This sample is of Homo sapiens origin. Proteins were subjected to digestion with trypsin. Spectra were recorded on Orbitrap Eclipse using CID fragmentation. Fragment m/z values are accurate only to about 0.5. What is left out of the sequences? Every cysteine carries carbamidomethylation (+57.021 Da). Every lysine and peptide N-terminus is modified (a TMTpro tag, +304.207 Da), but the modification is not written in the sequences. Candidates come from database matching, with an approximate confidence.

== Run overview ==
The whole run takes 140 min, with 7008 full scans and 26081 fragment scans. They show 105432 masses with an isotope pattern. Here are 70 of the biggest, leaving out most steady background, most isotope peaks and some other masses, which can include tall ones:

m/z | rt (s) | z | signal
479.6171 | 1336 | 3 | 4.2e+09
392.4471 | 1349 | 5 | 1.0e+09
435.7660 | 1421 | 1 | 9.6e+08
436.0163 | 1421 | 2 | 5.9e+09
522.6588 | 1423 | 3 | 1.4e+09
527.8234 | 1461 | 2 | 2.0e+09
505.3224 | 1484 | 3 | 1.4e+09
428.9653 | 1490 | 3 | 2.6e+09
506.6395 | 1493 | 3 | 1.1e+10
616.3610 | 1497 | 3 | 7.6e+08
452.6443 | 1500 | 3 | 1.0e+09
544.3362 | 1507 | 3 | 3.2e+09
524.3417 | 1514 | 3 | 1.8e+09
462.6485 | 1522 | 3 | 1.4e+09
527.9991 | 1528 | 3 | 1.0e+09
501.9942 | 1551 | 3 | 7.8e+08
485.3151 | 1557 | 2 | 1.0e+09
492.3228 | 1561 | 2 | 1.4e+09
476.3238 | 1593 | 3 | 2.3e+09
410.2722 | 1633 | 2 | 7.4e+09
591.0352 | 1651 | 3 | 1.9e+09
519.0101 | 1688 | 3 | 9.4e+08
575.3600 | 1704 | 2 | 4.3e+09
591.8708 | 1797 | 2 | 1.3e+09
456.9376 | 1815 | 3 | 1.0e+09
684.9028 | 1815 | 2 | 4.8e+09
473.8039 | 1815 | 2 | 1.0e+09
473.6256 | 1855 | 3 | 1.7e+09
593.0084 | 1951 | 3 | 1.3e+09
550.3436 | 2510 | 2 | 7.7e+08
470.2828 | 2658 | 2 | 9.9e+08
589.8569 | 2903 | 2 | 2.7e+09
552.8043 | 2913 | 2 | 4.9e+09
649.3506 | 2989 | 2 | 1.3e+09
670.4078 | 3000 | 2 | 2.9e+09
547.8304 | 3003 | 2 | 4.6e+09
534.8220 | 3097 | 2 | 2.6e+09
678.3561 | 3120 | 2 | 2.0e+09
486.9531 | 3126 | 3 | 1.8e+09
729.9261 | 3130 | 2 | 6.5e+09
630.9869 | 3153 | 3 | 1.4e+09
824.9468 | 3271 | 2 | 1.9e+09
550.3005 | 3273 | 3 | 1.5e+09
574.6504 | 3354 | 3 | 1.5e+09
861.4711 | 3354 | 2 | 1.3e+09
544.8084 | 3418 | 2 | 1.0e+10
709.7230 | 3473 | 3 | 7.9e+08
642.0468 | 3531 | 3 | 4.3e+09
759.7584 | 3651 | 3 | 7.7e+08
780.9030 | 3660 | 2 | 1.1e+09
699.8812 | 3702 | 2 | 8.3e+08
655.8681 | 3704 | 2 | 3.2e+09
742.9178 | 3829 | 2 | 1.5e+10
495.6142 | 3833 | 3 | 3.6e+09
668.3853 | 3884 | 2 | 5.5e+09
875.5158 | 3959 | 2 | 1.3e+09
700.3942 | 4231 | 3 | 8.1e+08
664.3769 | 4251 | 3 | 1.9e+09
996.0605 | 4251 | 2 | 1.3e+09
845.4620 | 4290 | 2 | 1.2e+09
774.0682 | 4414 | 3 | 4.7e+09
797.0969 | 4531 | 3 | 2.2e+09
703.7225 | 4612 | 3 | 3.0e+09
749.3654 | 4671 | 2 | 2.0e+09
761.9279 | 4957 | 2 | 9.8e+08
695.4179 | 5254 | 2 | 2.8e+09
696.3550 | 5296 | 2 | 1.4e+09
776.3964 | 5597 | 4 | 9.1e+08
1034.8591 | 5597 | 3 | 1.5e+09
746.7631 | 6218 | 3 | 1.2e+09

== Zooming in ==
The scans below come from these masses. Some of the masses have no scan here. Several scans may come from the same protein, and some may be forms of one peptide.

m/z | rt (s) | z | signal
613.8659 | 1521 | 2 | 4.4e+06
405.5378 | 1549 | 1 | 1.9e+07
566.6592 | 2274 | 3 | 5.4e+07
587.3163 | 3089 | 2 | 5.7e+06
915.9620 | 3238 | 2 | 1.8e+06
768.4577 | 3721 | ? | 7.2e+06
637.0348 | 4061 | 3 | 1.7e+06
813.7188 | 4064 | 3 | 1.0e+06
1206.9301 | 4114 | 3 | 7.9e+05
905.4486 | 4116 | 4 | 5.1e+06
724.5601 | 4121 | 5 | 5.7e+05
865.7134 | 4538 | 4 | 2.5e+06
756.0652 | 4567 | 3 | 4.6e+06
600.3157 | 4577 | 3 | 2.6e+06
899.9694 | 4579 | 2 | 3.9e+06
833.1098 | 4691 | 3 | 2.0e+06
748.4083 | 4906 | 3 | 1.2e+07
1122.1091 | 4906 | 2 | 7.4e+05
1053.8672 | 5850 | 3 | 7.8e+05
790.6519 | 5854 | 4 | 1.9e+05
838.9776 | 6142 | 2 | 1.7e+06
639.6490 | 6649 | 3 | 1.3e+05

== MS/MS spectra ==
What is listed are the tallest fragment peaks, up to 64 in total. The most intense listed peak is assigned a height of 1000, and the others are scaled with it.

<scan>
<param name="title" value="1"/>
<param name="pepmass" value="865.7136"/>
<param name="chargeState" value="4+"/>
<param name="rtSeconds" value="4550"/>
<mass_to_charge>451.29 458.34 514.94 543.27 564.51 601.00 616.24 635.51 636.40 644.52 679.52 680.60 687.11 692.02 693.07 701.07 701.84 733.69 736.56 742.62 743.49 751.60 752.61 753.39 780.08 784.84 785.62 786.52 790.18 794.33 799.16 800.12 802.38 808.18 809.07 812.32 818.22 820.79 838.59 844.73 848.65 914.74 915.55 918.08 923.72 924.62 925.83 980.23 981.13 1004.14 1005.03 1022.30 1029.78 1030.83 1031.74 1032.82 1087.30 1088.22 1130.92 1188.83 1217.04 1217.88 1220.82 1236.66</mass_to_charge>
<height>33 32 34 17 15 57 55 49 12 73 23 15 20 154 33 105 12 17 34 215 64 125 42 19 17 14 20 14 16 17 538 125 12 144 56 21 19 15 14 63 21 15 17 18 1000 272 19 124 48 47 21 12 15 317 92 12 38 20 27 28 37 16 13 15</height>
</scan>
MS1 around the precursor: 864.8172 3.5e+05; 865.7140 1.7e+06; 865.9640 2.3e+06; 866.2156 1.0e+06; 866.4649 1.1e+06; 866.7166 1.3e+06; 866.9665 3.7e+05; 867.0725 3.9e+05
Interpreted peaks: 451.29 y1 +K, 679.52 y6++, 923.72 y10++, 980.23 y11++ +I, 1030.83 y12++ +T, 1087.30 y13++ +L, 1130.92 y14++ +S, 458.34 b6++, 514.94 b7++ +I, 601.00 b9++ +GD, 644.52 b10++ +S, 701.07 b11++ +L, 751.60 b12++ +T, 808.18 b13++ +I, 692.02 b11-H2O++, 742.62 b12-H2O++, 799.16 b13-H2O++
Proposed peptide: HSTGIDIGDSLTIPDEFTEDEKK - firm, 99%

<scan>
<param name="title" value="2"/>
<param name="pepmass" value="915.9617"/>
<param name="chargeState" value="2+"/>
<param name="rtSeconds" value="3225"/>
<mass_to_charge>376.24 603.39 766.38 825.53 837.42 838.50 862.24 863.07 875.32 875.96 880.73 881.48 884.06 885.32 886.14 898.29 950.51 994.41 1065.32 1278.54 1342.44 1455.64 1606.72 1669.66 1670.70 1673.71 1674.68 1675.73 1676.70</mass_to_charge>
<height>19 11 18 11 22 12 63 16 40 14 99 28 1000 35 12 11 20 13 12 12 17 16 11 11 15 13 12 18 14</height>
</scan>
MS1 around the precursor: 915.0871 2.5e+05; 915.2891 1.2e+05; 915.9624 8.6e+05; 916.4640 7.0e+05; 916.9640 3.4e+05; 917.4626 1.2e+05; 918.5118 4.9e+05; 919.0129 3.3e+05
Interpreted peaks: 881.48 y7, 376.24 b1 +A, 766.38 b4 +INY, 837.42 b5 +A, 950.51 b6 +L, 838.50 b5 isotope
Proposed peptide: AINYALGNEM[+15.9949]VCR - good, 90%

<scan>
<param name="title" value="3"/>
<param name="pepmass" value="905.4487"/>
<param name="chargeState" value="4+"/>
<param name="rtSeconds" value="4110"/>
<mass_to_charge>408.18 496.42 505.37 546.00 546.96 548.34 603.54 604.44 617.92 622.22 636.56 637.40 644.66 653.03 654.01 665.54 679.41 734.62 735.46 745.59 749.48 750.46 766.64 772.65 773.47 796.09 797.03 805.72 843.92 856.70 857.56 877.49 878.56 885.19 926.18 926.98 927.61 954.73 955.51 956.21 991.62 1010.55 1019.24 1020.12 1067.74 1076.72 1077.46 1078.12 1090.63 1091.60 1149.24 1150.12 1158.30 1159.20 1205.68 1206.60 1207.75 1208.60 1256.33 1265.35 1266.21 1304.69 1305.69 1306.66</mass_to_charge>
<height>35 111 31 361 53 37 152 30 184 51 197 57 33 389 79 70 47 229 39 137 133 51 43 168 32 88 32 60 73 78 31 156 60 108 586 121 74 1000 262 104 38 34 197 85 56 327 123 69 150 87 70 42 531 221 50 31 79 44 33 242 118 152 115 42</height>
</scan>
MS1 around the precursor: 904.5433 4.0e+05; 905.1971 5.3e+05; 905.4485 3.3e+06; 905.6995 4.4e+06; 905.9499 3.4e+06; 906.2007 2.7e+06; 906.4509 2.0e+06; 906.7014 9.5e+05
Interpreted peaks: 548.34 y2 +PK, 665.54 y9++, 745.59 y10++ +C, 796.09 y11++ +T, 926.18 y13++ +PY, 617.92 y13+++, 954.73 y14++ +G, 1019.24 y15++ +E, 1076.72 y16++ +D, 1158.30 y17++ +Y, 772.65 y17+++, 1207.75 y18++ +V, 1265.35 y19++ +D, 505.37 b2 +SI, 749.48 b4 +MI, 877.49 b5 +Q, 991.62 b6 +N, 496.42 b6++, 1090.63 b7 +V, 546.00 b7++, 1205.68 b8 +D, 603.54 b8++, 1304.69 b9 +V, 653.03 b9++, 734.62 b10++ +Y, 885.19 b13++ +DEG, 750.46 b4 isotope, 878.56 b5 isotope, 1091.60 b7 isotope, 1206.60 b8 isotope, 1305.69 b9 isotope
Proposed peptide: SIMIQNVDVYDEGPYTCSVQTDNHPK - firm, 99%

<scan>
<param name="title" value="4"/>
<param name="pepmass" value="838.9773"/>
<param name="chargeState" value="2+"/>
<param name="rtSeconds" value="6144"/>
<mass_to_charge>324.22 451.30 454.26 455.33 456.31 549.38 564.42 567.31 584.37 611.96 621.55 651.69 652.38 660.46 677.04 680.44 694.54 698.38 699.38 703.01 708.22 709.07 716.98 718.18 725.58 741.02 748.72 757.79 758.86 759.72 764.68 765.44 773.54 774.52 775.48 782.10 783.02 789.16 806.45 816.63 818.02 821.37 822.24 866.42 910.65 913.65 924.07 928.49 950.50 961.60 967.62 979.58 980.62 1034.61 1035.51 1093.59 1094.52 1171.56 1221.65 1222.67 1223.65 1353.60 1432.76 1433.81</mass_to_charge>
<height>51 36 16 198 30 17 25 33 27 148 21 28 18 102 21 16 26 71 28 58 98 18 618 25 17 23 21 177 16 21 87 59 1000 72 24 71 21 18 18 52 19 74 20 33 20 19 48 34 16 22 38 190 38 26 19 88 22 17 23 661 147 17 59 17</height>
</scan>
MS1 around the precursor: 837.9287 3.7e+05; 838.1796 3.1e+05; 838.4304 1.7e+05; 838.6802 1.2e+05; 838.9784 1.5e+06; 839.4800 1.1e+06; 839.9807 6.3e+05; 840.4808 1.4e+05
Interpreted peaks: 455.33 y4, 584.37 y5 +E, 698.38 y6 +N, 549.38 b2 +LM, 765.44 b4 +TD, 866.42 b5 +T, 979.58 b6 +I, 1093.59 b7 +N, 1222.67 b8 +E, 1432.76 b10 +PI, 567.31 y5-NH3, 680.44 y6-H2O, 961.60 b6-H2O, 456.31 y4 isotope, 699.38 y6 isotope, 980.62 b6 isotope, 1094.52 b7 isotope, 1223.65 b8 isotope, 1433.81 b10 isotope
Proposed peptide: LMTDTINEPILL - firm, 99%

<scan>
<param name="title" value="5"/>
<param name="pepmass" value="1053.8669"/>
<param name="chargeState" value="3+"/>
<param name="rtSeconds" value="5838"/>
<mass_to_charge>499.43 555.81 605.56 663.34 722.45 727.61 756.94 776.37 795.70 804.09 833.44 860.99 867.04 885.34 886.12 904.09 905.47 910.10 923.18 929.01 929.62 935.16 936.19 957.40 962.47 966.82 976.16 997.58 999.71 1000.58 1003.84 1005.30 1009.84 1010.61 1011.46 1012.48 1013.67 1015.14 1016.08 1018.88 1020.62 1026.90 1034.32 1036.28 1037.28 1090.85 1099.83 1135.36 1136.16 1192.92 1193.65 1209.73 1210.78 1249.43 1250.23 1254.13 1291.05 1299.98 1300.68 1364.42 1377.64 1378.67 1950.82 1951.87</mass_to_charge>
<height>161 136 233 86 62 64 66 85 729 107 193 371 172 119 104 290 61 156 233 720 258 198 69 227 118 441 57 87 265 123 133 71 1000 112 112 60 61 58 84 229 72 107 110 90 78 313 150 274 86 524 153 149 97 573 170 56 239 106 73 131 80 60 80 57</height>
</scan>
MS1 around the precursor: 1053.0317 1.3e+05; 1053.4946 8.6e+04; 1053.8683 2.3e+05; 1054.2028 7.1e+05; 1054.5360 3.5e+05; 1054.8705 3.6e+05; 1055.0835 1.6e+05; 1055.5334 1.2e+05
Interpreted peaks: 663.34 y6, 776.37 y7 +L, 962.47 y9 +AD, 1950.82 y17, 976.16 y17++, 1300.68 y23++, 997.58 b7, 499.43 b7++, 555.81 b8++ +L, 1209.73 b9 +V, 605.56 b9++, 722.45 b11++ +PH, 804.09 b12++ +Y, 935.16 b14++ +YV, 999.71 b15++ +E, 1099.83 b17++ +SI, 1135.36 b18++ +A, 1192.92 b19++ +D, 795.70 b19+++, 1249.43 b20++ +L, 833.44 b20+++, 1299.98 b21++ +T, 867.04 b21+++, 1364.42 b22++ +E, 910.10 b22+++, 929.01 b23+++ +G, 966.82 b24+++ +L, 1009.84 b25+++ +E, 1034.32 b16-H2O++, 1090.85 b17-H2O++, 885.34 b13++ or y24-H2O+++, 1210.78 b9 isotope, 1951.87 y17 isotope
Proposed peptide: LAAGQHDLVPHYYVESIADLTEGLED - firm, 99%

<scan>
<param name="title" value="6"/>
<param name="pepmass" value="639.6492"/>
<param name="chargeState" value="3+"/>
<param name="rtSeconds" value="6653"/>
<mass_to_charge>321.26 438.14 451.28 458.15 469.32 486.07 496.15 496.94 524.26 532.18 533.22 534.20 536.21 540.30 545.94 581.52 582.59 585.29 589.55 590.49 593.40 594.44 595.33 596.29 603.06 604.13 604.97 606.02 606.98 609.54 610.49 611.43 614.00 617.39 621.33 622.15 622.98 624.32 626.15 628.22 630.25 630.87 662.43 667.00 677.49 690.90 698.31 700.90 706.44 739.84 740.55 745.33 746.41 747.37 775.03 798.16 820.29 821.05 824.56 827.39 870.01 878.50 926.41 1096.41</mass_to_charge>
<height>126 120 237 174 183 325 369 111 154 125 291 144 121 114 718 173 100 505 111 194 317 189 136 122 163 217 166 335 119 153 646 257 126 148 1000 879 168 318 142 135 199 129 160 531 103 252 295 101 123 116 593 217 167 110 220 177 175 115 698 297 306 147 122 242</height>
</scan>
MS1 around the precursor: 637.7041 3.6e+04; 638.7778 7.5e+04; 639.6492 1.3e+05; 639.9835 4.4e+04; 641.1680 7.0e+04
Interpreted peaks: 438.14 y3 +CVC, 585.29 y4 +F, 698.31 y5 +L, 827.39 y6 +E, 926.41 y7 +V, 878.50 b5, 496.15 b6++ +I, 545.94 b7++ +V, 610.49 b8++ +E, 667.00 b9++ +L, 740.55 b10++ +F, 870.01 b12++ +CV
Proposed peptide: VTEEDIVELFCVC - good, 90%

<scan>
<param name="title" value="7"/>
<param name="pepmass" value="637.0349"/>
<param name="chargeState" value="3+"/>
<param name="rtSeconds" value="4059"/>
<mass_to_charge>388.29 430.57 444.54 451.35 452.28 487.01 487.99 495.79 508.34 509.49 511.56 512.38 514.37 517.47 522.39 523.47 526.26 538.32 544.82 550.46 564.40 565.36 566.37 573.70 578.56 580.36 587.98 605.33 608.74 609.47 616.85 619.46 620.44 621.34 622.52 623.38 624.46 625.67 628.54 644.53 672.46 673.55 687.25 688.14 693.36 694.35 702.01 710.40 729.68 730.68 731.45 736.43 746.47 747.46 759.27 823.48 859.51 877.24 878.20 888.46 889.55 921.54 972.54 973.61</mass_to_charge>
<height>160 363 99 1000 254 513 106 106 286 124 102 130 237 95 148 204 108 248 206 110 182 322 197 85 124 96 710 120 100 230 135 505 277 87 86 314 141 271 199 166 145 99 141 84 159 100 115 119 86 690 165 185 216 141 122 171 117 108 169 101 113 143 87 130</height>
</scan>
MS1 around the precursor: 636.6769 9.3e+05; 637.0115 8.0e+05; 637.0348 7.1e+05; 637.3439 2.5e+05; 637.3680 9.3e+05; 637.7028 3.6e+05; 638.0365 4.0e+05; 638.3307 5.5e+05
Interpreted peaks: 451.35 y1 +K, 565.36 y2 +N, 693.36 y3 +Q, 746.47 b5, 859.51 b6 +L, 430.57 b6++, 972.54 b7 +L, 487.01 b7++, 452.28 y1 isotope
Proposed peptide: DAAAILLDEQNK - good, 90%

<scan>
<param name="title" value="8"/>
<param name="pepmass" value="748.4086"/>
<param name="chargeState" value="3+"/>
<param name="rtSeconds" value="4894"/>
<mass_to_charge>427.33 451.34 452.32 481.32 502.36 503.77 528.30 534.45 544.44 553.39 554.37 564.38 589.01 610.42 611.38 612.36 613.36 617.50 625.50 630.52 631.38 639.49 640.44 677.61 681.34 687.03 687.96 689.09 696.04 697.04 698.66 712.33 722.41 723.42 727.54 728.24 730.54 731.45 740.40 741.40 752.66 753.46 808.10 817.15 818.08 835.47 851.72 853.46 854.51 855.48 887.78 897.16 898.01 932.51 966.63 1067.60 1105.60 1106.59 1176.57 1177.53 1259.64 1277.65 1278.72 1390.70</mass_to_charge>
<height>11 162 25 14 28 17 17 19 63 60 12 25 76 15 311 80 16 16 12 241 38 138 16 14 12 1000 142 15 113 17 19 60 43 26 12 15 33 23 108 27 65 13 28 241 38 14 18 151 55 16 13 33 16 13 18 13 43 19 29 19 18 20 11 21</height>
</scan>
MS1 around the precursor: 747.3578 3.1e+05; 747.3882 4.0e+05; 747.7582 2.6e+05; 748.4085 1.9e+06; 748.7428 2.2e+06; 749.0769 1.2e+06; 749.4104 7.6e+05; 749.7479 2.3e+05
Interpreted peaks: 451.34 y1 +K, 611.38 y2 +C, 740.40 y3 +E, 853.46 y4 +L, 1105.60 b7, 553.39 b7++, 1176.57 b8 +A, 589.01 b8++, 1277.65 b9 +T, 639.49 b9++, 1390.70 b10 +L, 696.04 b10++, 752.66 b11++ +L, 817.15 b12++ +E, 897.16 b13++ +C, 722.41 y3-H2O, 544.44 b7-H2O++, 630.52 b9-H2O++, 687.03 b10-H2O++, 808.10 b12-H2O++, 452.32 y1 isotope, 612.36 y2 isotope, 741.40 y3 isotope, 854.51 y4 isotope, 1106.59 b7 isotope, 1177.53 b8 isotope, 1278.72 b9 isotope
Proposed peptide: LQDEDTVATLLECK - firm, 99%

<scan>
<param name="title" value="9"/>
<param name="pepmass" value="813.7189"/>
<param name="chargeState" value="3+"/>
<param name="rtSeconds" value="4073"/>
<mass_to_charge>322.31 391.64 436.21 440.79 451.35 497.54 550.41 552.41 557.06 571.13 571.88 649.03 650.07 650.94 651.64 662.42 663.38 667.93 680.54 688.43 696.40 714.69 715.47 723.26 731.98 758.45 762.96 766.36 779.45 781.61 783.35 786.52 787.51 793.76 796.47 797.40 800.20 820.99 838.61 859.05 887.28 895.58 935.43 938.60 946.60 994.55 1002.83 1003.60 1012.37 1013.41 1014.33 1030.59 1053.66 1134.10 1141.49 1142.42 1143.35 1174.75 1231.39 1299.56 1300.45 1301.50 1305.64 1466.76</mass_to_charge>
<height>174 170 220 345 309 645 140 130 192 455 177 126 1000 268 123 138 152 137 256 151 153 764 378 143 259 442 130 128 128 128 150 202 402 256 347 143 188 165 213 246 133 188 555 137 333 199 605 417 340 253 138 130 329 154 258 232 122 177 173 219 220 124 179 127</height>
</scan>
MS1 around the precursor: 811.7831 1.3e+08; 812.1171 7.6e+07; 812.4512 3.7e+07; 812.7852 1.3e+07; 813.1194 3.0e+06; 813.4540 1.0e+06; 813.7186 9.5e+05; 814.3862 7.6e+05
Interpreted peaks: none
Proposed peptide: none found

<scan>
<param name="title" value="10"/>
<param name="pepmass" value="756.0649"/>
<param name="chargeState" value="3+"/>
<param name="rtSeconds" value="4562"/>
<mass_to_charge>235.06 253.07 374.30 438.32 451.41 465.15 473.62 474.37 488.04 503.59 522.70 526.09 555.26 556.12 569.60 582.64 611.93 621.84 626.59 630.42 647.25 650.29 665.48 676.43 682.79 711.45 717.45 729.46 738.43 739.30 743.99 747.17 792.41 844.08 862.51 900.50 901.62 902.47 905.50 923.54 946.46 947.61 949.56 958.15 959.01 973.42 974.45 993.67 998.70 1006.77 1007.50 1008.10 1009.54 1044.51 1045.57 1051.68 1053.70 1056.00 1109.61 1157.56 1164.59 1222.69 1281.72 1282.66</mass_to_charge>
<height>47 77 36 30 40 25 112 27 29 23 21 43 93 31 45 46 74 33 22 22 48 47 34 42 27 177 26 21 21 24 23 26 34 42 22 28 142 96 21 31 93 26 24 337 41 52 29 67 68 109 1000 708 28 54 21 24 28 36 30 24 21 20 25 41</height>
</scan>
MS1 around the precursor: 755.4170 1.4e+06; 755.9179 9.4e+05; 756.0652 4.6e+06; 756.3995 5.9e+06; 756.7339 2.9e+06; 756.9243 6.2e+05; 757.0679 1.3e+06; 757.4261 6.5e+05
Interpreted peaks: 253.07 y2 +PH, 717.45 y6, 973.42 y9 +AGQ, 1044.51 y10 +A, 522.70 y10++, 1157.56 y11 +L, 676.43 b3 +LEE, 946.46 b6 +AQA, 473.62 b6++, 1109.61 b7 +Y, 555.26 b7++, 1222.69 b8 +L, 682.79 b10++ +AA, 711.45 b11++ +G, 844.08 b13++ +QH, 901.62 b14++ +D, 958.15 b15++ +L, 1007.50 b16++ +V, 1056.00 b17++ +P, 235.06 y2-H2O, 729.46 b4-H2O, 947.61 b6 isotope, 974.45 y9 isotope, 1045.57 y10 isotope
Proposed peptide: LEEAQAYLAAGQHDLVPH - firm, 99%

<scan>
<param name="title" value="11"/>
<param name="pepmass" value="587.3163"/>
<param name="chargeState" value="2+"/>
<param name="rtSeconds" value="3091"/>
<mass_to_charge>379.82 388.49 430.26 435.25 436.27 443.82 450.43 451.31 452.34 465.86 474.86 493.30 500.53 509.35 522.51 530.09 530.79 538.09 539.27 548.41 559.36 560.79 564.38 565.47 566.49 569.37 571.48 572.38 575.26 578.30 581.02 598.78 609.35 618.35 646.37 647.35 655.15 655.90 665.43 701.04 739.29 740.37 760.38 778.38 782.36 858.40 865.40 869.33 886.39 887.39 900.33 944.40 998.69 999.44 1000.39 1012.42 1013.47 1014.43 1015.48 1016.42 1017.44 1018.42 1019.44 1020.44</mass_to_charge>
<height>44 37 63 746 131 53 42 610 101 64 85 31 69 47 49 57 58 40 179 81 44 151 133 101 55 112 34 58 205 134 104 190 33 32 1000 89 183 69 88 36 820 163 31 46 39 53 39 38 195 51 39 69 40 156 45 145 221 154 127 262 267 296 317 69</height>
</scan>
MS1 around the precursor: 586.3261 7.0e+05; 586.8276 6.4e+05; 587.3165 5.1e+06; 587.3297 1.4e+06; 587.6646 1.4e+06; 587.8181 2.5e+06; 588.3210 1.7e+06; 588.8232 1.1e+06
Interpreted peaks: 435.25 y3 +FIR, 782.36 y6 +TMD, 493.30 b2 +ST, 739.29 b4 +MD, 886.39 b5 +F, 999.44 b6 +I, 858.40 a5, 578.30 p-H2O++, 436.27 y3 isotope, 740.37 b4 isotope, 887.39 b5 isotope, 1000.39 b6 isotope
Proposed peptide: STMDFIR - tentative, 60%

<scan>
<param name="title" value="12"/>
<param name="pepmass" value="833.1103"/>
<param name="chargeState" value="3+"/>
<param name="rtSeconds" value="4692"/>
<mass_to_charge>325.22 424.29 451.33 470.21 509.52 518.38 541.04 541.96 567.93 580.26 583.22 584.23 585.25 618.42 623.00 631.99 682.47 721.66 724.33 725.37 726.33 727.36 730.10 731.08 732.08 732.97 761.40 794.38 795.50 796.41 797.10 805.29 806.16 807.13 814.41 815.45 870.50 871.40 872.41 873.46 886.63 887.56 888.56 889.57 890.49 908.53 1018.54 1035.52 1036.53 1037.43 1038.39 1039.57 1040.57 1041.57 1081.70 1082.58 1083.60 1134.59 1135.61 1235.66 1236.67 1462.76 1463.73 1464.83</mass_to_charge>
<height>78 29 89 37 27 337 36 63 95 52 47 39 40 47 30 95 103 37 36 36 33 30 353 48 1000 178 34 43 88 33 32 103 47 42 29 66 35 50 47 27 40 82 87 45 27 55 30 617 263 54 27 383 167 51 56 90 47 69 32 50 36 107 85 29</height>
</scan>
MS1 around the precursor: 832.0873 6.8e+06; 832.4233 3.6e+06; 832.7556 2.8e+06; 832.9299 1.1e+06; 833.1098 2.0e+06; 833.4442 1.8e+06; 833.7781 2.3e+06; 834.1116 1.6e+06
Interpreted peaks: 451.33 y1 +K, 580.26 y2 +E, 1035.52 y6, 518.38 y6++, 1134.59 y7 +V, 567.93 y7++, 631.99 y8++ +Q, 730.10 y10++ +PV, 795.50 y11++ +M, 761.40 b4, 908.53 b5 +F, 1039.57 b6 +M, 1235.66 b8 +PV, 618.42 b8++, 682.47 b9++ +Q, 1462.76 b10 +V, 732.08 b10++, 1018.54 y6-NH3, 1036.53 y6 isotope, 1040.57 b6 isotope, 1135.61 y7 isotope, 1236.67 b8 isotope, 1463.73 b10 isotope
Proposed peptide: VEVEFMPVQVPNDEEK - firm, 99%

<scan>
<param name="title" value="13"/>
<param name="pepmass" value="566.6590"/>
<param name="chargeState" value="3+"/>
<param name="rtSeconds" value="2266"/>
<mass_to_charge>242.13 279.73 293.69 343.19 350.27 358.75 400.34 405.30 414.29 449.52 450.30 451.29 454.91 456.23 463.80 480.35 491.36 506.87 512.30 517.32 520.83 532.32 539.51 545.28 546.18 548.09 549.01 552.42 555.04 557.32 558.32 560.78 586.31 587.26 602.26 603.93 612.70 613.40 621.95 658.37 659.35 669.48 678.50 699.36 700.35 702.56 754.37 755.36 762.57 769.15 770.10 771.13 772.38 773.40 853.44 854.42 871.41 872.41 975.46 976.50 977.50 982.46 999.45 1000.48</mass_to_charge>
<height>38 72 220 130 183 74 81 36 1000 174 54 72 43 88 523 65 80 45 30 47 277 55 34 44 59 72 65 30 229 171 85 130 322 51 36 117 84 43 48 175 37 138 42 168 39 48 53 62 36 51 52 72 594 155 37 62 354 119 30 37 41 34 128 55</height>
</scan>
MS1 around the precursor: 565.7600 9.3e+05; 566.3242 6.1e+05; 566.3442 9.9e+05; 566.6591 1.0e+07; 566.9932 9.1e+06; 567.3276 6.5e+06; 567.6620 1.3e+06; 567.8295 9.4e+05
Interpreted peaks: 343.19 y3 +PAR, 456.23 y4 +L, 557.32 y5 +T, 658.37 y6 +T, 772.38 y7 +N, 871.41 y8 +V, 999.45 y9 +Q, 586.31 b3 +SGH, 293.69 b3++, 699.36 b4 +L, 350.27 b4++, 414.29 b5++ +Q, 463.80 b6++ +V, 520.83 b7++ +N, 621.95 b9++ +TT, 678.50 b10++ +L, 762.57 b12++ +PA, 755.36 y7-NH3, 853.44 y8-H2O, 854.42 y8-NH3, 982.46 y9-NH3, 491.36 y9-H2O++, 669.48 b10-H2O++, 560.78 p-H2O+++, 587.26 b3 isotope, 659.35 y6 isotope, 700.35 b4 isotope, 773.40 y7 isotope, 872.41 y8 isotope, 1000.48 y9 isotope
Proposed peptide: SGHLQVNTTLPAR - firm, 99%

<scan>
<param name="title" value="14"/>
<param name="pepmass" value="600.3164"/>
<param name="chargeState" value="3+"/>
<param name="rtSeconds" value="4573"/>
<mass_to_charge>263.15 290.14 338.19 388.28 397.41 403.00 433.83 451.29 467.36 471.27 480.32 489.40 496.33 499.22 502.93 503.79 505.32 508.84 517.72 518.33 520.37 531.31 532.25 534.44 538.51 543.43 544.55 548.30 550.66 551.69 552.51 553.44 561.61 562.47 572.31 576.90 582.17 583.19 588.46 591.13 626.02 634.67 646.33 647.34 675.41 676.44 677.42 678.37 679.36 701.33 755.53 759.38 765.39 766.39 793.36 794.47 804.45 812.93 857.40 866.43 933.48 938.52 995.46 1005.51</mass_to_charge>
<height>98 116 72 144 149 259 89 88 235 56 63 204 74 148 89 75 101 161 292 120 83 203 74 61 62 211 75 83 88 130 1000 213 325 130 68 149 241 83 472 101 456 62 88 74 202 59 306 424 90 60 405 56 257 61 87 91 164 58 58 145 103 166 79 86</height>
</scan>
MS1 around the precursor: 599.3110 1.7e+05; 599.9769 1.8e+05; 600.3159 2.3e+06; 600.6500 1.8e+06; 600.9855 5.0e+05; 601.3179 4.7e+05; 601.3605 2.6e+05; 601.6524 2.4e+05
Interpreted peaks: 290.14 y2 +DR, 531.31 y4 +QL, 678.37 y5 +F, 765.39 y6 +S, 866.43 y7 +T, 433.83 y7++, 995.46 y8 +E, 675.41 b3 +ALW, 804.45 b4 +E, 933.48 b5 +E, 517.72 b6++ +T, 561.61 b7++ +S, 755.53 b10++ +FQL, 812.93 b11++ +D, 471.27 b2-H2O, 508.84 b6-H2O++, 552.51 b7-H2O++, 626.02 b8-H2O++, 489.40 b2 or y8-H2O++, 532.25 y4 isotope, 676.44 b3 isotope, 679.36 y5 isotope, 766.39 y6 isotope
Proposed peptide: ALWEETSFQLDR - firm, 99%

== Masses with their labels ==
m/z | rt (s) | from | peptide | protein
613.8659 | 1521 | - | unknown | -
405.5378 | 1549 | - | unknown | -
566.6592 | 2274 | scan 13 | SGHLQVNTTLPAR | RGR
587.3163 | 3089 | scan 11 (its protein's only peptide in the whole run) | STMDFIR (uncertain) | AKAP17A, if the peptide is right (rests on one peptide)
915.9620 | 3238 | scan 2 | AINYALGNEM[+15.9949]VCR | RGR
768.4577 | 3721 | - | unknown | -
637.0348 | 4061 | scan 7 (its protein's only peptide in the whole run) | DAAAILLDEQNK | ZMAT5 (rests on one peptide)
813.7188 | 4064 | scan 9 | unknown | -
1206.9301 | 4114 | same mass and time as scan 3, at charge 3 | SIMIQNVDVYDEGPYTCSVQTDNHPK | OPCML
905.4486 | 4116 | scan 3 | SIMIQNVDVYDEGPYTCSVQTDNHPK | OPCML
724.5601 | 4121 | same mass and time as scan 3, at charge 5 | SIMIQNVDVYDEGPYTCSVQTDNHPK | OPCML
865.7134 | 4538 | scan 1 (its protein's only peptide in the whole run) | HSTGIDIGDSLTIPDEFTEDEKK | SLC25A24 (rests on one peptide)
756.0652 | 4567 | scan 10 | LEEAQAYLAAGQHDLVPH | PDXP (or a close relative)
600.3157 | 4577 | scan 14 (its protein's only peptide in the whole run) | ALWEETSFQLDR | PFAS (rests on one peptide)
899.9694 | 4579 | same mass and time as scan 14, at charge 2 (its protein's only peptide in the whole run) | ALWEETSFQLDR | PFAS (rests on one peptide)
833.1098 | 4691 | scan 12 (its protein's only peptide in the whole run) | VEVEFMPVQVPNDEEK | LPCAT2 (rests on one peptide)
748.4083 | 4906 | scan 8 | LQDEDTVATLLECK | CNP
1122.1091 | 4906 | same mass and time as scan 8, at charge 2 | LQDEDTVATLLECK | CNP
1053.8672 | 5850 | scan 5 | LAAGQHDLVPHYYVESIADLTEGLED | PDXP (or a close relative)
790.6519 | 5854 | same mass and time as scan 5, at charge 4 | LAAGQHDLVPHYYVESIADLTEGLED | PDXP (or a close relative)
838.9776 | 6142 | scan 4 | LMTDTINEPILL | NARS1
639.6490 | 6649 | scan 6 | VTEEDIVELFCVC | POLDIP3

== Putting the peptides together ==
- Scans 2 and 13: 2 peptides of RPE-retinal G protein-coupled receptor (RGR, P47804). These scans cover residues 206-218 and 262-274 of its 291 residues.
- Scans 5 and 10: 2 peptides of Chronophin (PDXP, Q96GD0). These scans cover residues 264-296 of its 296 residues. Each could also come from a close relative.